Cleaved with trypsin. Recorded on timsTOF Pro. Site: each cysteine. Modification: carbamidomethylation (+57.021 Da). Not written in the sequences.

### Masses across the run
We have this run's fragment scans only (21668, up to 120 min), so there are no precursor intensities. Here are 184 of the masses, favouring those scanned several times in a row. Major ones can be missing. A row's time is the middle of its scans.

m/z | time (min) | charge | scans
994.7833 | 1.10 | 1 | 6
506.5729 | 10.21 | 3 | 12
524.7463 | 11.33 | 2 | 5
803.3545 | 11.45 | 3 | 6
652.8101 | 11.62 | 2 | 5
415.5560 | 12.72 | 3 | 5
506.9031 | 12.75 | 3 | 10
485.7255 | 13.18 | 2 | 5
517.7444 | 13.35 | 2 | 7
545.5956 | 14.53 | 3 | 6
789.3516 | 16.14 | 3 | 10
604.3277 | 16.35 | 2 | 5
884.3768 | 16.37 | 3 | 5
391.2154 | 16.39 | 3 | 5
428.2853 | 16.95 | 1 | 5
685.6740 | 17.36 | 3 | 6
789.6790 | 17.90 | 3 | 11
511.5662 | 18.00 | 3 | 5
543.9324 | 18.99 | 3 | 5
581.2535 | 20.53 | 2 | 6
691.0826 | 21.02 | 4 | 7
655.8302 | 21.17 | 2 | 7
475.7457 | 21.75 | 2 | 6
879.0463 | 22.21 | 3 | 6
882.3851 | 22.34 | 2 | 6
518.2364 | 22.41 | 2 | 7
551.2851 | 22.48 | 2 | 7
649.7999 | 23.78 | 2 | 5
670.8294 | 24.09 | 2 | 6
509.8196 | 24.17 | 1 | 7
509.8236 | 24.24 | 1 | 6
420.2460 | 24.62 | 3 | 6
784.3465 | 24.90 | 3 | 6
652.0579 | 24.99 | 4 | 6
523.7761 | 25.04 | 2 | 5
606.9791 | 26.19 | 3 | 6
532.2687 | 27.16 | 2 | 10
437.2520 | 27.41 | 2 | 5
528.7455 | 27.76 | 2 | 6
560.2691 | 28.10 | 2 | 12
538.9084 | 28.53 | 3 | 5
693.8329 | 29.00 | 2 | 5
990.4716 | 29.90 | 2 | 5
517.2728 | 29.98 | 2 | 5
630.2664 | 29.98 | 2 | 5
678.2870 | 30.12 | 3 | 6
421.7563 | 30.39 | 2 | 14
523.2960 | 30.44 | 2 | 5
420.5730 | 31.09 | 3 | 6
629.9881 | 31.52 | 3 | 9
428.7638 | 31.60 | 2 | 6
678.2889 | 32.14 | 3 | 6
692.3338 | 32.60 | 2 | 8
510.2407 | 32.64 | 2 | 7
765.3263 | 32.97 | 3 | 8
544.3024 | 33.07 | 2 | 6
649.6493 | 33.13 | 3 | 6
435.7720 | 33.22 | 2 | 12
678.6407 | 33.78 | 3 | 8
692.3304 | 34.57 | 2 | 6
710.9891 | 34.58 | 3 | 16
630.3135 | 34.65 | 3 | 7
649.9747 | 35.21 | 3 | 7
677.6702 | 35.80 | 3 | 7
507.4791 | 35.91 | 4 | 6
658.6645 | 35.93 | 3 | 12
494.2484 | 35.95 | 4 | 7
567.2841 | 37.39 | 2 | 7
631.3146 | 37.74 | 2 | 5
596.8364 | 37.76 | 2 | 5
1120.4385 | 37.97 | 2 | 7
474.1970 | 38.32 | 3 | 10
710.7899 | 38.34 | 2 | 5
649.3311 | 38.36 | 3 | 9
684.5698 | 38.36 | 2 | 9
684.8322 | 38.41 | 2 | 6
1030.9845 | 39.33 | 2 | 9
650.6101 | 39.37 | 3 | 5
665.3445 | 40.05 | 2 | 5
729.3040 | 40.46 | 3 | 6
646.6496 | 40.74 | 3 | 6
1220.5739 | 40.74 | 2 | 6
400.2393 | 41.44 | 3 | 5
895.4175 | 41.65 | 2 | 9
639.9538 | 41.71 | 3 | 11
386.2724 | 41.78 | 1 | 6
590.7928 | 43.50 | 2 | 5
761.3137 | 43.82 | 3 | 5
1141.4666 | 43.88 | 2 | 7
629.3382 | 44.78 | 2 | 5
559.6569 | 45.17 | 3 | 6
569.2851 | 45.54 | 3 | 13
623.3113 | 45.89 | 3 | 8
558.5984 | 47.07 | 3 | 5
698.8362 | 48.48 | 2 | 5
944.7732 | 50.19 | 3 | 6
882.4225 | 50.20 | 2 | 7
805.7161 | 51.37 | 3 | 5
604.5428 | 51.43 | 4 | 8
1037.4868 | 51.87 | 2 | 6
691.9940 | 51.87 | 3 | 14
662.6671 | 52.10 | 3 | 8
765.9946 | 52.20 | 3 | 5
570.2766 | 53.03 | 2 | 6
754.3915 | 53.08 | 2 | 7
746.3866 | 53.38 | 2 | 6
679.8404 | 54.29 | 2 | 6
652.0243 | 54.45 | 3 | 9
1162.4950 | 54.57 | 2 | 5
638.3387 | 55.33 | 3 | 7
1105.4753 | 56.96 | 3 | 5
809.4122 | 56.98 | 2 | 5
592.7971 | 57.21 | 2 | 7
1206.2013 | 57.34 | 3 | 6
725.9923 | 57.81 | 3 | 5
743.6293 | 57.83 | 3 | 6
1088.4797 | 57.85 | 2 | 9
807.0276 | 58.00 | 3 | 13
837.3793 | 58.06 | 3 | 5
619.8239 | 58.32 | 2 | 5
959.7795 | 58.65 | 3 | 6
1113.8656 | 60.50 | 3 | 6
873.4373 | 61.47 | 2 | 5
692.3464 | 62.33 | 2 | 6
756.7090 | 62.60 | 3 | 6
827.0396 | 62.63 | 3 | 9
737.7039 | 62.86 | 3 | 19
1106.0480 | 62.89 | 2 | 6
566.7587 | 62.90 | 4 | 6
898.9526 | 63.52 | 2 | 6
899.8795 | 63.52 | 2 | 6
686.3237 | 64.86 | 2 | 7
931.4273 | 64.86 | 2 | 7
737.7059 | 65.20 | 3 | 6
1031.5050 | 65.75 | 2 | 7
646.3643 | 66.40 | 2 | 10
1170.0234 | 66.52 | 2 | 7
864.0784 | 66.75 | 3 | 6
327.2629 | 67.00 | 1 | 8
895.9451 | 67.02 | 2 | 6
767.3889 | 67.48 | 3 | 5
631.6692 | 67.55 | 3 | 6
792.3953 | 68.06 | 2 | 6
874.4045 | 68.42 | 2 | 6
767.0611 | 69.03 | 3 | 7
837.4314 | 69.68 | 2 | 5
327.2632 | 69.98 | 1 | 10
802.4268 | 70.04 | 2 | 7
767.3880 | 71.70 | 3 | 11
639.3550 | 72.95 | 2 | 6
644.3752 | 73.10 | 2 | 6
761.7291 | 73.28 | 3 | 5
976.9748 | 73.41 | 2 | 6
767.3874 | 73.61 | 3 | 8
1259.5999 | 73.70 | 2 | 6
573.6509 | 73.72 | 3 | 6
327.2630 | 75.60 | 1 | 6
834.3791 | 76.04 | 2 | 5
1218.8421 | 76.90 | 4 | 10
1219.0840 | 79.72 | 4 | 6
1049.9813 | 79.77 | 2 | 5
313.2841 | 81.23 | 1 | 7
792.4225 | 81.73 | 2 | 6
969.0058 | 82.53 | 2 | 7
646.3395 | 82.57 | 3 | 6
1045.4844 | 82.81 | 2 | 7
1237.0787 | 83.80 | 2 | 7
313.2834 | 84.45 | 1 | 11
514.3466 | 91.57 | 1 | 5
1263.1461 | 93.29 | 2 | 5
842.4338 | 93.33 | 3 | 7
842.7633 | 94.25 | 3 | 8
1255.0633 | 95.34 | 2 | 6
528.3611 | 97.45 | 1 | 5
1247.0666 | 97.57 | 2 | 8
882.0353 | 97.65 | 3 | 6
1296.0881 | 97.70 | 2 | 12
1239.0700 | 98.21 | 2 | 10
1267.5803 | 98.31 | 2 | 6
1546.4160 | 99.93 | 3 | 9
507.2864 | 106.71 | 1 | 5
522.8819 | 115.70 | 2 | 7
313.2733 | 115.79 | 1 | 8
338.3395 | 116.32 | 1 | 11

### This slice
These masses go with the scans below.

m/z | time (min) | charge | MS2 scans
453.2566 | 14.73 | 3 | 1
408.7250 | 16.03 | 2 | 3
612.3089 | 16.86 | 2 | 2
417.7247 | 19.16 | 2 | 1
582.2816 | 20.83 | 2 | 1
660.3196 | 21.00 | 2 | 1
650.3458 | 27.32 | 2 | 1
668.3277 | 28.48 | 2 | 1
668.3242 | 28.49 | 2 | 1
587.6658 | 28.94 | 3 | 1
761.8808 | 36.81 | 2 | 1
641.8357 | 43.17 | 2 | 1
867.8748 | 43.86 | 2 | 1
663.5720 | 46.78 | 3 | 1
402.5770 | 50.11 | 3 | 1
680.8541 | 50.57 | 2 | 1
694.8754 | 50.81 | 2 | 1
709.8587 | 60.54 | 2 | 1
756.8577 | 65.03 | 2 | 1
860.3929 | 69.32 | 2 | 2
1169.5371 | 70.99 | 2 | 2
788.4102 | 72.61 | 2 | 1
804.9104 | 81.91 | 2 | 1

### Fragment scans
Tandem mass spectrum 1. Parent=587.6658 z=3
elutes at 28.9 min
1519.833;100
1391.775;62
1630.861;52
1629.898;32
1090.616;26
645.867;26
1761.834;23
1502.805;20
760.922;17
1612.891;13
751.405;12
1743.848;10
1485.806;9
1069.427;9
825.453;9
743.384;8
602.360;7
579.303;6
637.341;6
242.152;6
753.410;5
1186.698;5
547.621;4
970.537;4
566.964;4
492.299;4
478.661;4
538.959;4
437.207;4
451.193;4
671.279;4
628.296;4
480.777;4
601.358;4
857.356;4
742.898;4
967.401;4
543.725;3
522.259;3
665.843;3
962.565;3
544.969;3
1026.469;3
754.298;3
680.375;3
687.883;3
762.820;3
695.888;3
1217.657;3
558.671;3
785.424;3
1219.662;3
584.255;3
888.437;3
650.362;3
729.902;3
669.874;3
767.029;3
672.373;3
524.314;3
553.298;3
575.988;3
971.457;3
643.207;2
Peaks accounted for:
m/z 1090.616: y9
m/z 602.360: y10++
m/z 645.867: y11++
m/z 1391.775: y12
m/z 1519.833: y13
m/z 242.152: b2
m/z 785.424: b7
m/z 687.883: y12-NH3++
m/z 1502.805: y13-NH3
m/z 751.405: y13-H2O++
m/z 1629.898: y14-H2O
m/z 1630.861: y14-NH3
Rank 1: LQQTSINGLQRPLHR
Assignment confidence: fairly confident

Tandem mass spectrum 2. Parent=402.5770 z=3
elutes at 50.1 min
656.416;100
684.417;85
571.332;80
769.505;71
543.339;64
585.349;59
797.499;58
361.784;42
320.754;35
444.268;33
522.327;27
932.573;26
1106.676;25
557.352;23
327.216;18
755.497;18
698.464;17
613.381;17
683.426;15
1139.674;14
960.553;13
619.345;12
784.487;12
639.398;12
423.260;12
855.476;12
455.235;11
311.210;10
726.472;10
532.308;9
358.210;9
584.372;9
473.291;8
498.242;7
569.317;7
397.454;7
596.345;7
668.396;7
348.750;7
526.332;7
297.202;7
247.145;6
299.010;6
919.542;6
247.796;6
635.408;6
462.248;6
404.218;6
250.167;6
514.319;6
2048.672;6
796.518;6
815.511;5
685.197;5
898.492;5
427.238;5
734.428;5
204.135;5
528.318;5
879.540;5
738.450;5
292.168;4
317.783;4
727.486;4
Peaks accounted for:
m/z 423.260: y3
m/z 522.327: y4
m/z 635.408: y5
m/z 879.540: y7
m/z 1106.676: y9
m/z 327.216: b3
m/z 571.332: b5
m/z 684.417: b6
m/z 543.339: a5
m/z 358.210: int. PFL
Rank 1: VARPFLVLYK
Assignment confidence: fairly confident

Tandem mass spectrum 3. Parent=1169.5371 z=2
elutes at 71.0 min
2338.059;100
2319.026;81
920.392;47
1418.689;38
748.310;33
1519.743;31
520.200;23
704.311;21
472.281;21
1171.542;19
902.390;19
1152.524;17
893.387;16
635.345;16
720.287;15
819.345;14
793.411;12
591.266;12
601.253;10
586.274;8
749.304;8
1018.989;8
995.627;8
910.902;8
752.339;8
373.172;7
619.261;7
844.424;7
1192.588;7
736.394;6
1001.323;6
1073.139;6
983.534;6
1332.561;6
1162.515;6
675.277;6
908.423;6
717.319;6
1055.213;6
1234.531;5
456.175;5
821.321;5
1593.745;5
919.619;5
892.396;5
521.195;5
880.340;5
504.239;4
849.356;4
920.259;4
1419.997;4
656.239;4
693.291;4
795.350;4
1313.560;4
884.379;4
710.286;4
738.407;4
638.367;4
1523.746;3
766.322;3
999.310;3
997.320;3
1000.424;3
Peaks accounted for:
m/z 472.281: y4
m/z 635.345: y5
m/z 736.394: y6
m/z 793.411: y7
m/z 1192.588: y11
m/z 1418.689: y13
m/z 1519.743: y14
m/z 1018.989: y19++
m/z 520.200: b5
m/z 619.261: b6
m/z 748.310: b7
m/z 819.345: b8
m/z 920.392: b9
m/z 601.253: b6-H2O
m/z 902.390: b9-H2O
m/z 1313.560: b13-H2O
m/z 892.396: a9
m/z 2338.059: parent
Rank 1: DGEAFVEATPENAVN[Deamidated]GTYPLSR
Assignment confidence: fairly confident
Also possible: DGEAFVEATPEN[Deamidated]AVNGTYPLSR, doubtful

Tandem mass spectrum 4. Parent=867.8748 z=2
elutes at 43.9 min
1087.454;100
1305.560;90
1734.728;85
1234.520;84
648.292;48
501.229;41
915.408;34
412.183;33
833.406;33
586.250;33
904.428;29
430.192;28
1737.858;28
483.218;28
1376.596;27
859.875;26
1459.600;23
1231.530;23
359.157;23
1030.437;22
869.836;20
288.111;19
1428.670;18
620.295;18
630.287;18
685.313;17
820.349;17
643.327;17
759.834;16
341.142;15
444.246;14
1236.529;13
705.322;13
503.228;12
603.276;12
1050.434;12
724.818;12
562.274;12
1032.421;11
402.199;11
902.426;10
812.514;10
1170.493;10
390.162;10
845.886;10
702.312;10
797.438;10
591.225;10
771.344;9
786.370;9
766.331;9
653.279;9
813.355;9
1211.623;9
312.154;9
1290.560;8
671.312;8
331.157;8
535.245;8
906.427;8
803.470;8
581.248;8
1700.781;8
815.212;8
Peaks accounted for:
m/z 586.250: y4
m/z 685.313: y5
m/z 786.370: y6
m/z 915.408: y7
m/z 1030.437: y8
m/z 1087.454: y9
m/z 1234.520: y10
m/z 1305.560: y11
m/z 653.279: y11++
m/z 1376.596: y12
m/z 759.834: y14++
m/z 359.157: b4
m/z 430.192: b5
m/z 501.229: b6
m/z 648.292: b7
m/z 705.322: b8
m/z 820.349: b9
m/z 1050.434: b11
m/z 1459.600: b14
m/z 341.142: b4-H2O
m/z 412.183: b5-H2O
m/z 483.218: b6-H2O
m/z 630.287: b7-H2O
m/z 1032.421: b11-H2O
m/z 331.157: a4
m/z 402.199: a5
Rank 1: SEAAAAFGDETVYM[Oxidation]EK
Assignment confidence: confident

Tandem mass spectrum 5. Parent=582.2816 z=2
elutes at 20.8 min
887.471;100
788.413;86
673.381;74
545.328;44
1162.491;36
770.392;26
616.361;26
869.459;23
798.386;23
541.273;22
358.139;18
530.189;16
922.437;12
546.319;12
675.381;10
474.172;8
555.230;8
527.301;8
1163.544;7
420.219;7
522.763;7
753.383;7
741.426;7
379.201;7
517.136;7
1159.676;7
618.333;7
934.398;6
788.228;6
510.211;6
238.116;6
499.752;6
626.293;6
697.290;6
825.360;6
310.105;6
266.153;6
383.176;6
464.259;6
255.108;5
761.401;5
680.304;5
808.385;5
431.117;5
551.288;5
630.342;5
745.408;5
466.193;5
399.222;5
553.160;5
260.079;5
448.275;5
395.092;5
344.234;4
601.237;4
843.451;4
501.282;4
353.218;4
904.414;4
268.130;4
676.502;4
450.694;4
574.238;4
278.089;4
Peaks accounted for:
m/z 448.275: y4
m/z 545.328: y5
m/z 616.361: y6
m/z 673.381: y7
m/z 788.413: y8
m/z 887.471: y9
m/z 770.392: y8-H2O
m/z 869.459: y9-H2O
m/z 358.139: b3-H2O
m/z 530.189: b5-H2O
m/z 601.237: b6-H2O
m/z 399.222: int. PSTI
Rank 1: EM[Oxidation]VDGAPSTIK
Assignment confidence: confident

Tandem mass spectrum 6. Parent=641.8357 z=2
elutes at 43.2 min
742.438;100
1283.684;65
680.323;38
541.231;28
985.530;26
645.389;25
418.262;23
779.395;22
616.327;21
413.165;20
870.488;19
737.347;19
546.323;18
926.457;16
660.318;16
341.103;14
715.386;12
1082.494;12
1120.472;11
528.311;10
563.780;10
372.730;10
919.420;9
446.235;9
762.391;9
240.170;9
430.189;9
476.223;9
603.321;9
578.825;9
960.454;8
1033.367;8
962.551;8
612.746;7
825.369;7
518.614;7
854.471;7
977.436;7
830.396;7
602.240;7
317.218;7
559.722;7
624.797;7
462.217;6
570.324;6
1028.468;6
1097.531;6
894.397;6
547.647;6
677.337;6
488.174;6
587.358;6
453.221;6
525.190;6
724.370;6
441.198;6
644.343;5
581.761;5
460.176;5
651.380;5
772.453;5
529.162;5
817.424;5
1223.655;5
Peaks accounted for:
m/z 317.218: y3
m/z 418.262: y4
m/z 546.323: y5
m/z 645.389: y6
m/z 742.438: y7
m/z 870.488: y8
m/z 985.530: y9
m/z 413.165: b4
m/z 541.231: b5
m/z 737.347: b7
m/z 528.311: y5-H2O
m/z 430.189: int. SVDQ
Rank 1: [Gln->pyro-Glu]-QSVDQPVQTGLK
Assignment confidence: confident

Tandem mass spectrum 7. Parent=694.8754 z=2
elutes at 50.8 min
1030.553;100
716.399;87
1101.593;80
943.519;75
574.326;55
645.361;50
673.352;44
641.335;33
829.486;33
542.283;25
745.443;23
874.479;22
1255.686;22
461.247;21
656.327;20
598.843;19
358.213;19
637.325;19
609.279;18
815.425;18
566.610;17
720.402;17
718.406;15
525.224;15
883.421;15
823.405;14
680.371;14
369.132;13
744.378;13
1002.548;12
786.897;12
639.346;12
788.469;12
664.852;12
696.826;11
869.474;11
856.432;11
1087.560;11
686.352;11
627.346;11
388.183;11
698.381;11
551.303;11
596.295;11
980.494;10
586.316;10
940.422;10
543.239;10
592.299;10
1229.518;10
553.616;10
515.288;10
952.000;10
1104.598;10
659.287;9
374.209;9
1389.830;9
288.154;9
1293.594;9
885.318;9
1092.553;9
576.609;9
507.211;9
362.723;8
Peaks accounted for:
m/z 374.209: y3
m/z 461.247: y4
m/z 574.326: y5
m/z 645.361: y6
m/z 716.399: y7
m/z 829.486: y8
m/z 943.519: y9
m/z 1030.553: y10
m/z 1101.593: y11
m/z 551.303: y11++
m/z 288.154: b3
m/z 673.352: b7
m/z 744.378: b8
m/z 815.425: b9
m/z 627.346: y6-H2O
m/z 698.381: y7-H2O
m/z 598.843: y12-H2O++
m/z 543.239: b6-NH3
m/z 656.327: b7-NH3
m/z 686.352: parent-NH3++
Rank 1: SSIASNLAAISAQR
Assignment confidence: confident

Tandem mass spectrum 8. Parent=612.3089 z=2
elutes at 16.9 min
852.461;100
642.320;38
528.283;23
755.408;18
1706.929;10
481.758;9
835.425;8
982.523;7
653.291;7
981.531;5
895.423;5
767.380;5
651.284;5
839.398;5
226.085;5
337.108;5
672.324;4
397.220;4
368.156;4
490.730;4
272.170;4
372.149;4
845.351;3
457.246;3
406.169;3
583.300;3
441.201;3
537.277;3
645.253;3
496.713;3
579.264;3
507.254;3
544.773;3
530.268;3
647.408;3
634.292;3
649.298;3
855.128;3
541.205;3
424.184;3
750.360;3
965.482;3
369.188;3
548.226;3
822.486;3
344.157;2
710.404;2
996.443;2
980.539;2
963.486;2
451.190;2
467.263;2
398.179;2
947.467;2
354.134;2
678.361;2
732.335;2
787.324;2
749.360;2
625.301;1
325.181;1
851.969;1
Peaks accounted for:
m/z 272.170: y2
m/z 457.246: y4
m/z 528.283: y5
m/z 642.320: y6
m/z 755.408: y7
m/z 852.461: y8
m/z 372.149: b3
m/z 369.188: y3-NH3
m/z 625.301: y6-NH3
m/z 835.425: y8-NH3
m/z 963.486: y9-NH3
m/z 226.085: b2-H2O
m/z 354.134: b3-H2O
m/z 451.190: b4-H2O
m/z 749.360: b7-H2O
m/z 344.157: a3
Rank 1: ENQPLNAANPR
Assignment confidence: confident

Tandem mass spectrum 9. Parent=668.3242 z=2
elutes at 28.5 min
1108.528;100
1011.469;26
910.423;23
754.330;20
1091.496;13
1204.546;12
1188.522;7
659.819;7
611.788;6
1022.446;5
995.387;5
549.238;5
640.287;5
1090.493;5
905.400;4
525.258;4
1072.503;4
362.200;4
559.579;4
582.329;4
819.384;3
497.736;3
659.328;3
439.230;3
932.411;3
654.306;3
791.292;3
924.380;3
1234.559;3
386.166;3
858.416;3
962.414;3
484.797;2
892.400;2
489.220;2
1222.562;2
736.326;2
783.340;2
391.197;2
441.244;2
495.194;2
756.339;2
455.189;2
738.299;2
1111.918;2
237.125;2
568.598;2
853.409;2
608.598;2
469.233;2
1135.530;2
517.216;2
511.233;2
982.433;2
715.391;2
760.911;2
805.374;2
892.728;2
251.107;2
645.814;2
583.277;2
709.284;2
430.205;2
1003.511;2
Peaks accounted for:
m/z 362.200: y4
m/z 525.258: y5
m/z 640.287: y6
m/z 754.330: y7
m/z 853.409: y8
m/z 910.423: y9
m/z 1011.469: y10
m/z 1108.528: y11
m/z 1222.562: y12
m/z 611.788: y12++
m/z 582.329: b6
m/z 736.326: y7-H2O
m/z 892.400: y9-H2O
m/z 497.736: y10-NH3++
m/z 1090.493: y11-H2O
m/z 1091.496: y11-NH3
m/z 1204.546: y12-H2O
m/z 659.328: parent-H2O++
m/z 659.819: parent-NH3++
m/z 386.166: int. GVND
Rank 1: LNPTGVNDYASGK
Assignment confidence: confident

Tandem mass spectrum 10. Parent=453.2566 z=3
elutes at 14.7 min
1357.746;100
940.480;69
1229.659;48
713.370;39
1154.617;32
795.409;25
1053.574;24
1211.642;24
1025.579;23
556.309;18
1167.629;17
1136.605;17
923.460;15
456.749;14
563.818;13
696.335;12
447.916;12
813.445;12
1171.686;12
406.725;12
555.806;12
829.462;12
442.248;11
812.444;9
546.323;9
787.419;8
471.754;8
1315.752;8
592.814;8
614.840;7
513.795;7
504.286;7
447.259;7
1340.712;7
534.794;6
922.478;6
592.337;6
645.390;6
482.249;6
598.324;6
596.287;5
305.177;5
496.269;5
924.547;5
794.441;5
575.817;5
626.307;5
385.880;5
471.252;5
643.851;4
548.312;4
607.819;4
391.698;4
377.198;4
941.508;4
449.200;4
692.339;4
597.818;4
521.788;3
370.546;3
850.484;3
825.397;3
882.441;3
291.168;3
Peaks accounted for:
m/z 305.177: y3
m/z 546.323: y5
m/z 645.390: y6
m/z 1171.686: y10
m/z 643.851: y11++
m/z 713.370: b6
m/z 812.444: b7
m/z 406.725: b7++
m/z 940.480: b8
m/z 1053.574: b9
m/z 1154.617: b10
m/z 1211.642: b11
m/z 482.249: b4-NH3
m/z 696.335: b6-NH3
m/z 794.441: b7-H2O
m/z 795.409: b7-NH3
m/z 922.478: b8-H2O
m/z 923.460: b8-NH3
m/z 1136.605: b10-H2O
m/z 597.818: b11-NH3++
m/z 1025.579: a9
m/z 447.259: parent-H2O+++
m/z 1357.746: parent
Rank 1: ADRRVDVQITGK
Assignment confidence: confident

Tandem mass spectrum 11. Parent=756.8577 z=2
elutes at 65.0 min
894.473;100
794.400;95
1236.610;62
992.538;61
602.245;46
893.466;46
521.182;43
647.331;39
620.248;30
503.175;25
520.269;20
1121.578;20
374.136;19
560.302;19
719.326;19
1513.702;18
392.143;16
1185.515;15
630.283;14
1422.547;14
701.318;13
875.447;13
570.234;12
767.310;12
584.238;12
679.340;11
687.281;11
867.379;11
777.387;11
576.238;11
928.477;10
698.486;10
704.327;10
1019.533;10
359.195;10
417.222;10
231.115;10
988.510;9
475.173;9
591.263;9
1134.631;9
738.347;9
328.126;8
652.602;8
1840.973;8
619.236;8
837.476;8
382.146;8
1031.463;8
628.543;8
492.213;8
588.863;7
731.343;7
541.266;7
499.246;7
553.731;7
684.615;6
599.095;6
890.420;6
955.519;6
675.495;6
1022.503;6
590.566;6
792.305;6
Peaks accounted for:
m/z 560.302: y5
m/z 647.331: y6
m/z 794.400: y7
m/z 893.466: y8
m/z 992.538: y9
m/z 1121.578: y10
m/z 1236.610: y11
m/z 392.143: b3
m/z 521.182: b4
m/z 620.248: b5
m/z 719.326: b6
m/z 875.447: y8-H2O
m/z 374.136: b3-H2O
m/z 503.175: b4-H2O
m/z 602.245: b5-H2O
m/z 701.318: b6-H2O
Rank 1: EFDEVVFSGELNK
Assignment confidence: confident

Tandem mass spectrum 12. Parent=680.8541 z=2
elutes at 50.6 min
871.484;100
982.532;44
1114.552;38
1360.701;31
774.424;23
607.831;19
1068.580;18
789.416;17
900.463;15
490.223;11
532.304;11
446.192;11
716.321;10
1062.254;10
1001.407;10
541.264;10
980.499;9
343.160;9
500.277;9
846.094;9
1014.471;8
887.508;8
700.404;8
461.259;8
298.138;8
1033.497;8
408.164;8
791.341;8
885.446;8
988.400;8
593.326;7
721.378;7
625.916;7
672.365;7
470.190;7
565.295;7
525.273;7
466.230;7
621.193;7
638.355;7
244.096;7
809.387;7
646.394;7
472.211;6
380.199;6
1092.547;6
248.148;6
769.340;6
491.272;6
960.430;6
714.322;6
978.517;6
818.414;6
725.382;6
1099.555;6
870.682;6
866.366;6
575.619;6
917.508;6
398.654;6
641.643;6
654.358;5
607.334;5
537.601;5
Peaks accounted for:
m/z 532.304: y5
m/z 774.424: y7
m/z 871.484: y8
m/z 500.277: y9++
m/z 1114.552: y10
m/z 607.334: y11++
m/z 490.223: b4
m/z 716.321: b6
m/z 900.463: b8
m/z 1014.471: b9
m/z 982.532: y9-NH3
m/z 491.272: y9-H2O++
m/z 472.211: b4-H2O
m/z 1360.701: parent
m/z 343.160: int. VDQ
Rank 1: FVDQPELANLSK
Assignment confidence: confident

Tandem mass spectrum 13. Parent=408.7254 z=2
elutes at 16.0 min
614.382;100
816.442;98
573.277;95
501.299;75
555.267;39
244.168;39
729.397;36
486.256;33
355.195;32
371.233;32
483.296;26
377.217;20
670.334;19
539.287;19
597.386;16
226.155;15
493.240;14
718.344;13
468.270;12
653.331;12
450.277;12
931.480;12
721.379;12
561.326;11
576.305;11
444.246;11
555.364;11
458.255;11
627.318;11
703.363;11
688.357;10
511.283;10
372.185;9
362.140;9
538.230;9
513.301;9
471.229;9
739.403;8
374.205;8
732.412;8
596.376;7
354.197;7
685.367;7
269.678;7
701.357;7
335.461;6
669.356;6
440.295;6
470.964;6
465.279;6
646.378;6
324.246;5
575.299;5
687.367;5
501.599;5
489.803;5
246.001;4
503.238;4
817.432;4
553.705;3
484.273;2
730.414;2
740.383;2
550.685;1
Peaks accounted for: none
Rank 1: unknown

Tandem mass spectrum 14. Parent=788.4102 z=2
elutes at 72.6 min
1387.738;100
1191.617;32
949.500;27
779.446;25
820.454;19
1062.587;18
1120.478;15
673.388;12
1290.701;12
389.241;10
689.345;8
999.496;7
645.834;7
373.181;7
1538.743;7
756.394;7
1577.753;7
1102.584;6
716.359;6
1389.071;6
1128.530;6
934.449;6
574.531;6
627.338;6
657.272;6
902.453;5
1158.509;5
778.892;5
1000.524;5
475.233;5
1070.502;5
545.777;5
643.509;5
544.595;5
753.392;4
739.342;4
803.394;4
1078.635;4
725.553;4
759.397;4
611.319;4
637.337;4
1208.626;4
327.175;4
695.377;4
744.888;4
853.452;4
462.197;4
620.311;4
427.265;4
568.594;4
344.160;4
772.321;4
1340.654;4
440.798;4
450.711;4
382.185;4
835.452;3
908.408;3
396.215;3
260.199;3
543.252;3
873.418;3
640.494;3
Peaks accounted for:
m/z 260.199: y2
m/z 389.241: y3
m/z 673.388: y6
m/z 820.454: y7
m/z 949.500: y8
m/z 1062.587: y9
m/z 1191.617: y10
m/z 1290.701: y11
m/z 1387.738: y12
m/z 744.888: y13++
m/z 627.338: b6
m/z 637.337: y11-NH3++
m/z 1070.502: b10-H2O
m/z 462.197: int. EFGQ
Rank 1: STPVELEFGQVEKI
Assignment confidence: confident

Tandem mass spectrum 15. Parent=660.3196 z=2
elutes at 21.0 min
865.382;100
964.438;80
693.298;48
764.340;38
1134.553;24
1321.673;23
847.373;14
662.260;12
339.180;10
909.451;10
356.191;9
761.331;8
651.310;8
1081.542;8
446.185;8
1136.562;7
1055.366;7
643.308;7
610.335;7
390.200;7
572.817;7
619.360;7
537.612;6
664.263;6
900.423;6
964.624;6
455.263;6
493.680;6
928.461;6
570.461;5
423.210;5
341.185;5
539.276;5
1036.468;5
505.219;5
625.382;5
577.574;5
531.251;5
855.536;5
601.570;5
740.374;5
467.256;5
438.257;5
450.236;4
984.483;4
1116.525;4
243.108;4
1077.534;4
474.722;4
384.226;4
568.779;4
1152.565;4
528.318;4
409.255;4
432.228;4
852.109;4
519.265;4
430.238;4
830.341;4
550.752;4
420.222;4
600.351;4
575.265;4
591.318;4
Peaks accounted for:
m/z 390.200: y4
m/z 505.219: y5
m/z 693.298: y7
m/z 764.340: y8
m/z 865.382: y9
m/z 1077.534: y11
m/z 539.276: y11++
m/z 1134.553: y12
m/z 243.108: b3
m/z 356.191: b4
m/z 455.263: b5
m/z 1116.525: b12
m/z 847.373: y9-H2O
m/z 651.310: parent-H2O++
Rank 1: ANGLVTASTDADGK
Assignment confidence: confident

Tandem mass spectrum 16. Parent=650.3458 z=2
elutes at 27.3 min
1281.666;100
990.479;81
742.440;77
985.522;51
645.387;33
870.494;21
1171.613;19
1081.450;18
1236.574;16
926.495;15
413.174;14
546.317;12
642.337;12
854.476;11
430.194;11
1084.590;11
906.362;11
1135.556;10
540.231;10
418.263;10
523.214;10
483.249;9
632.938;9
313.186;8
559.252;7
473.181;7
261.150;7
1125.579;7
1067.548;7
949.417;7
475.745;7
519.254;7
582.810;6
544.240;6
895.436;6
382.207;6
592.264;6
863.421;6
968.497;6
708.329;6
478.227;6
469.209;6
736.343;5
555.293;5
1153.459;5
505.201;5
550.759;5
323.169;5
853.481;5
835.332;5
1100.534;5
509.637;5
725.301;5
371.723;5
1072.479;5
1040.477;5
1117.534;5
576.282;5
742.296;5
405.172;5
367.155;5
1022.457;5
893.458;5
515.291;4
Against scan 6, the neutral mass is about 17.02 Da heavier. The peaks in common include that scan's y4, y5, y6, y7, y8 and y9. Shifted by that mass: that scan's b4 to 430.194.
Peaks accounted for:
m/z 418.263: y4
m/z 546.317: y5
m/z 645.387: y6
m/z 742.440: y7
m/z 371.723: y7++
m/z 870.494: y8
m/z 985.522: y9
m/z 1084.590: y10
m/z 1171.613: y11
m/z 430.194: b4
m/z 968.497: y9-NH3
m/z 540.231: b5-H2O
m/z 1135.556: b11-H2O
m/z 483.249: int. PVQTG
Rank 1: QSVDQPVQTGLK
Assignment confidence: confident

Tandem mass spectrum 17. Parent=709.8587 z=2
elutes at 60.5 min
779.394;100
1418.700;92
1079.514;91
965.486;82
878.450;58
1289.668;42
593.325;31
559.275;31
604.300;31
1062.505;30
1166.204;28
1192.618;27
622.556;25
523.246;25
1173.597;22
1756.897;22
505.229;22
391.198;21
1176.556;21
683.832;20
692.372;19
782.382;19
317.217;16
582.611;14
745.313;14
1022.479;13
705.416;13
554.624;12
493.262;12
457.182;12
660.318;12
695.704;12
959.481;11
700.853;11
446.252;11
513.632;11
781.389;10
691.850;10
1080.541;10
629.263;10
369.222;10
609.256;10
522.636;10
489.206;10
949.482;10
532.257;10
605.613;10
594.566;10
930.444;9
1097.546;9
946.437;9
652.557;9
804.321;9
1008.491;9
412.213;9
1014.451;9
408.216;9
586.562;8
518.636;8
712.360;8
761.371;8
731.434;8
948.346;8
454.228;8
Peaks accounted for:
m/z 317.217: y3
m/z 446.252: y4
m/z 593.325: y5
m/z 779.394: y7
m/z 878.450: y8
m/z 965.486: y9
m/z 1192.618: y11
m/z 1289.668: y12
m/z 454.228: b4
m/z 761.371: y7-H2O
m/z 1062.505: y10-NH3
m/z 523.246: b5-H2O
m/z 700.853: parent-H2O++
Rank 1: EPINSVADFEGLK
Assignment confidence: confident

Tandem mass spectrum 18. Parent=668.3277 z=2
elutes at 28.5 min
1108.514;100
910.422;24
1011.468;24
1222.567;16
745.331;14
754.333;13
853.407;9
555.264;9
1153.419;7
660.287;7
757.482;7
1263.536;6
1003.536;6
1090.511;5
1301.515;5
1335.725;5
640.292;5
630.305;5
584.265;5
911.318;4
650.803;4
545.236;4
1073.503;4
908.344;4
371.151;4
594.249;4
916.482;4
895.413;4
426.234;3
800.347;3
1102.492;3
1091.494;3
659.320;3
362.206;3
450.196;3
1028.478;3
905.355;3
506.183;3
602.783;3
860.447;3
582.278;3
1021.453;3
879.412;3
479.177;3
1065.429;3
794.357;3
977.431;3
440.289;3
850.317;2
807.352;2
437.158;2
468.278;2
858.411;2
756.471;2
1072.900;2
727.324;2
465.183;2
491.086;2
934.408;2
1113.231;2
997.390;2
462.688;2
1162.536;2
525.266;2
Same precursor as scan 9 and at about the same time. Shared peaks include that scan's y5, y6, y7, y8, y9, y10, y11 and y12.
Peaks accounted for:
m/z 362.206: y4
m/z 525.266: y5
m/z 640.292: y6
m/z 754.333: y7
m/z 853.407: y8
m/z 910.422: y9
m/z 1011.468: y10
m/z 1108.514: y11
m/z 1222.567: y12
m/z 426.234: b4
m/z 1090.511: y11-H2O
m/z 1091.494: y11-NH3
m/z 602.783: y12-H2O++
m/z 794.357: b8-NH3
m/z 1028.478: b10-NH3
m/z 659.320: parent-H2O++
m/z 584.265: int. PTGVND
Rank 1: LNPTGVNDYASGK
Assignment confidence: confident

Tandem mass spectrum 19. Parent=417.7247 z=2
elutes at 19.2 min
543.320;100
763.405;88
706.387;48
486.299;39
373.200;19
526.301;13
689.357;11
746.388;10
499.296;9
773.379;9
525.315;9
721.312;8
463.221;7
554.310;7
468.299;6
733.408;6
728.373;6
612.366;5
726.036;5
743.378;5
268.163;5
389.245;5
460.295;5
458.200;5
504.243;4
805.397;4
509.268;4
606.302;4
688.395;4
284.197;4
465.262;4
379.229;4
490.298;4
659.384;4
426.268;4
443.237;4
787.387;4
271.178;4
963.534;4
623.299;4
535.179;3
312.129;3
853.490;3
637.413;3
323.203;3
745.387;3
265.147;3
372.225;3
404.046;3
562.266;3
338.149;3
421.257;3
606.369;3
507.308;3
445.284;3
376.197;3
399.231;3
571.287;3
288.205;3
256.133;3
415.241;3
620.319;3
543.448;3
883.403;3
Peaks accounted for:
m/z 288.205: y2
m/z 389.245: y3
m/z 486.299: y4
m/z 543.320: y5
m/z 706.387: y6
m/z 763.405: y7
m/z 271.178: y2-NH3
m/z 372.225: y3-NH3
m/z 468.299: y4-H2O
m/z 525.315: y5-H2O
m/z 526.301: y5-NH3
m/z 689.357: y6-NH3
m/z 745.387: y7-H2O
m/z 746.388: y7-NH3
m/z 373.200: y7-H2O++
Rank 1: AGYGPTIR
Assignment confidence: confident

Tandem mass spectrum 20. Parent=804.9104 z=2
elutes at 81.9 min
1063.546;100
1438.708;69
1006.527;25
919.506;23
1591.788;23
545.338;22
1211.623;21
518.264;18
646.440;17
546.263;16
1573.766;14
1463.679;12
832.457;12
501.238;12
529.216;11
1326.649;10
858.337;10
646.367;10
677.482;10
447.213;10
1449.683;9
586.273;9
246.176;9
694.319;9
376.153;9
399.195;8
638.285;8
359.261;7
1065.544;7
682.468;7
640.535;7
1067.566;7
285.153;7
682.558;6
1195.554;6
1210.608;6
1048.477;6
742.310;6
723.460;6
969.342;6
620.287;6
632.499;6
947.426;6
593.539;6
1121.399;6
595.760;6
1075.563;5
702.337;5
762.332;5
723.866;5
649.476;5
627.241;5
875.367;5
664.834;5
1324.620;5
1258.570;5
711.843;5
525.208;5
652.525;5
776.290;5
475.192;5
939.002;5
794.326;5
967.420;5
Peaks accounted for:
m/z 246.176: y2
m/z 359.261: y3
m/z 545.338: y4
m/z 832.457: y6
m/z 919.506: y7
m/z 1006.527: y8
m/z 1063.546: y9
m/z 1210.608: y10
m/z 1438.708: y12
m/z 285.153: b3
m/z 399.195: b4
m/z 546.263: b5
m/z 518.264: a5
Rank 1: AVNNFGSSWTWLVK
Assignment confidence: confident

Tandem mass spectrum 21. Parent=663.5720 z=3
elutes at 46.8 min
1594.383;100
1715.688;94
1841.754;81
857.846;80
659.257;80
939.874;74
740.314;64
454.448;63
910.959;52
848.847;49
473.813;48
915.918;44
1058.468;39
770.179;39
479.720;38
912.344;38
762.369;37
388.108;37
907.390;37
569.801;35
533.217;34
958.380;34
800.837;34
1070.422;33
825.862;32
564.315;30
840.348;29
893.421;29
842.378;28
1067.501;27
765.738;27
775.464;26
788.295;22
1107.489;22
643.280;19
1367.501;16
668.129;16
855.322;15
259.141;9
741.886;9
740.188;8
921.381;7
Peaks accounted for: none
Rank 1: unknown

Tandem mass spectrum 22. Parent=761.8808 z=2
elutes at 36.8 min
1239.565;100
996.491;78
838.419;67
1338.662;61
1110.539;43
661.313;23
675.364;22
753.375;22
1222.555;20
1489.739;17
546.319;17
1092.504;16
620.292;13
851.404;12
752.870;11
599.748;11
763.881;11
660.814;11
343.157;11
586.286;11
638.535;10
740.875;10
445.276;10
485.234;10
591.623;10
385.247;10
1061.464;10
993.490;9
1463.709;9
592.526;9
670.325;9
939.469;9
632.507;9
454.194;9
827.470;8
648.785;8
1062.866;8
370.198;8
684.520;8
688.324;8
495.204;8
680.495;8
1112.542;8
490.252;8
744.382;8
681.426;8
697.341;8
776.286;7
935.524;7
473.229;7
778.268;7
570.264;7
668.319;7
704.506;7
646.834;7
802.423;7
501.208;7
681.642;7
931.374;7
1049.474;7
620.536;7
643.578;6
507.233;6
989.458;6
Peaks accounted for:
m/z 445.276: y4
m/z 546.319: y5
m/z 675.364: y6
m/z 838.419: y7
m/z 939.469: y8
m/z 996.491: y9
m/z 1110.539: y10
m/z 1239.565: y11
m/z 620.292: y11++
m/z 1338.662: y12
m/z 1092.504: y10-H2O
m/z 1222.555: y11-NH3
m/z 660.814: y12-H2O++
m/z 661.313: y12-NH3++
m/z 668.319: b7-NH3
m/z 1061.464: b10-NH3
m/z 752.870: parent-H2O++
m/z 753.375: parent-NH3++
m/z 343.157: int. VEN
m/z 495.204: int. TYET
Rank 1: AIVENGTYETINAK
Assignment confidence: confident

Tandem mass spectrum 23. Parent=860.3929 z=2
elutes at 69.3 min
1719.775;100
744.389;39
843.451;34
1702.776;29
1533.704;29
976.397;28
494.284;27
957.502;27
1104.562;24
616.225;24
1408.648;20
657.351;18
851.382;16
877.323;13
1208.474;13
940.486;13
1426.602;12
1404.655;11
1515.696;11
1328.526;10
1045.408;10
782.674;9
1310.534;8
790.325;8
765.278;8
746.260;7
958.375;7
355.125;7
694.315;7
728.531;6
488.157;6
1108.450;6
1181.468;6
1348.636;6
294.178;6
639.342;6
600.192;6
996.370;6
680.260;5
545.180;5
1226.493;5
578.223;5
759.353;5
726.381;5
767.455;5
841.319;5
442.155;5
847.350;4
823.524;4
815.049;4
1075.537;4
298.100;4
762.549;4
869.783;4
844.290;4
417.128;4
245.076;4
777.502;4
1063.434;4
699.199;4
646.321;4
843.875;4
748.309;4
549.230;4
Peaks accounted for:
m/z 294.178: y2
m/z 494.284: y4
m/z 657.351: y5
m/z 744.389: y6
m/z 843.451: y7
m/z 957.502: y8
m/z 1104.562: y9
m/z 1404.655: y12
m/z 1533.704: y13
m/z 488.157: b5
m/z 616.225: b6
m/z 877.323: b8
m/z 976.397: b9
m/z 1063.434: b10
m/z 1226.493: b11
m/z 1426.602: b13
m/z 639.342: y5-H2O
m/z 726.381: y6-H2O
m/z 940.486: y8-NH3
m/z 694.315: y12-NH3++
m/z 1515.696: y13-H2O
m/z 298.100: b3-H2O
m/z 355.125: b4-H2O
m/z 746.260: b7-NH3
m/z 958.375: b9-H2O
m/z 1045.408: b10-H2O
m/z 1208.474: b11-H2O
m/z 1310.534: b12-NH3
m/z 851.382: parent-H2O++
m/z 1719.775: parent
m/z 245.076: int. DE
Rank 1: ADEGDQFNVSYTVKF
Assignment confidence: confident

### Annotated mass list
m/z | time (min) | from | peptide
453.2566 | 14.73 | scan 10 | ADRRVDVQITGK
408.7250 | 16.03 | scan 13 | unassigned
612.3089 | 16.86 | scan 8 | ENQPLNAANPR
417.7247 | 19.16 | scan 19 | AGYGPTIR
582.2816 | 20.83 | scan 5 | EM[Oxidation]VDGAPSTIK
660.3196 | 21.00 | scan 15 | ANGLVTASTDADGK
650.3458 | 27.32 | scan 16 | QSVDQPVQTGLK
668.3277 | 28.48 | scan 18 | LNPTGVNDYASGK
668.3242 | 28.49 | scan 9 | LNPTGVNDYASGK
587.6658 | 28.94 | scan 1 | LQQTSINGLQRPLHR
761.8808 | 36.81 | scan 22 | AIVENGTYETINAK
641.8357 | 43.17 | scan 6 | [Gln->pyro-Glu]-QSVDQPVQTGLK
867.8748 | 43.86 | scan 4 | SEAAAAFGDETVYM[Oxidation]EK
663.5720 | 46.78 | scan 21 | unassigned
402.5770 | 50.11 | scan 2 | VARPFLVLYK
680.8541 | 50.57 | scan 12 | FVDQPELANLSK
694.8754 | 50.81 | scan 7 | SSIASNLAAISAQR
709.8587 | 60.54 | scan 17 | EPINSVADFEGLK
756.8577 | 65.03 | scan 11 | EFDEVVFSGELNK
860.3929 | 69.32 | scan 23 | ADEGDQFNVSYTVKF
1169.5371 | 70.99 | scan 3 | DGEAFVEATPENAVN[Deamidated]GTYPLSR (site uncertain)
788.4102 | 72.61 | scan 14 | STPVELEFGQVEKI
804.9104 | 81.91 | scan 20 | AVNNFGSSWTWLVK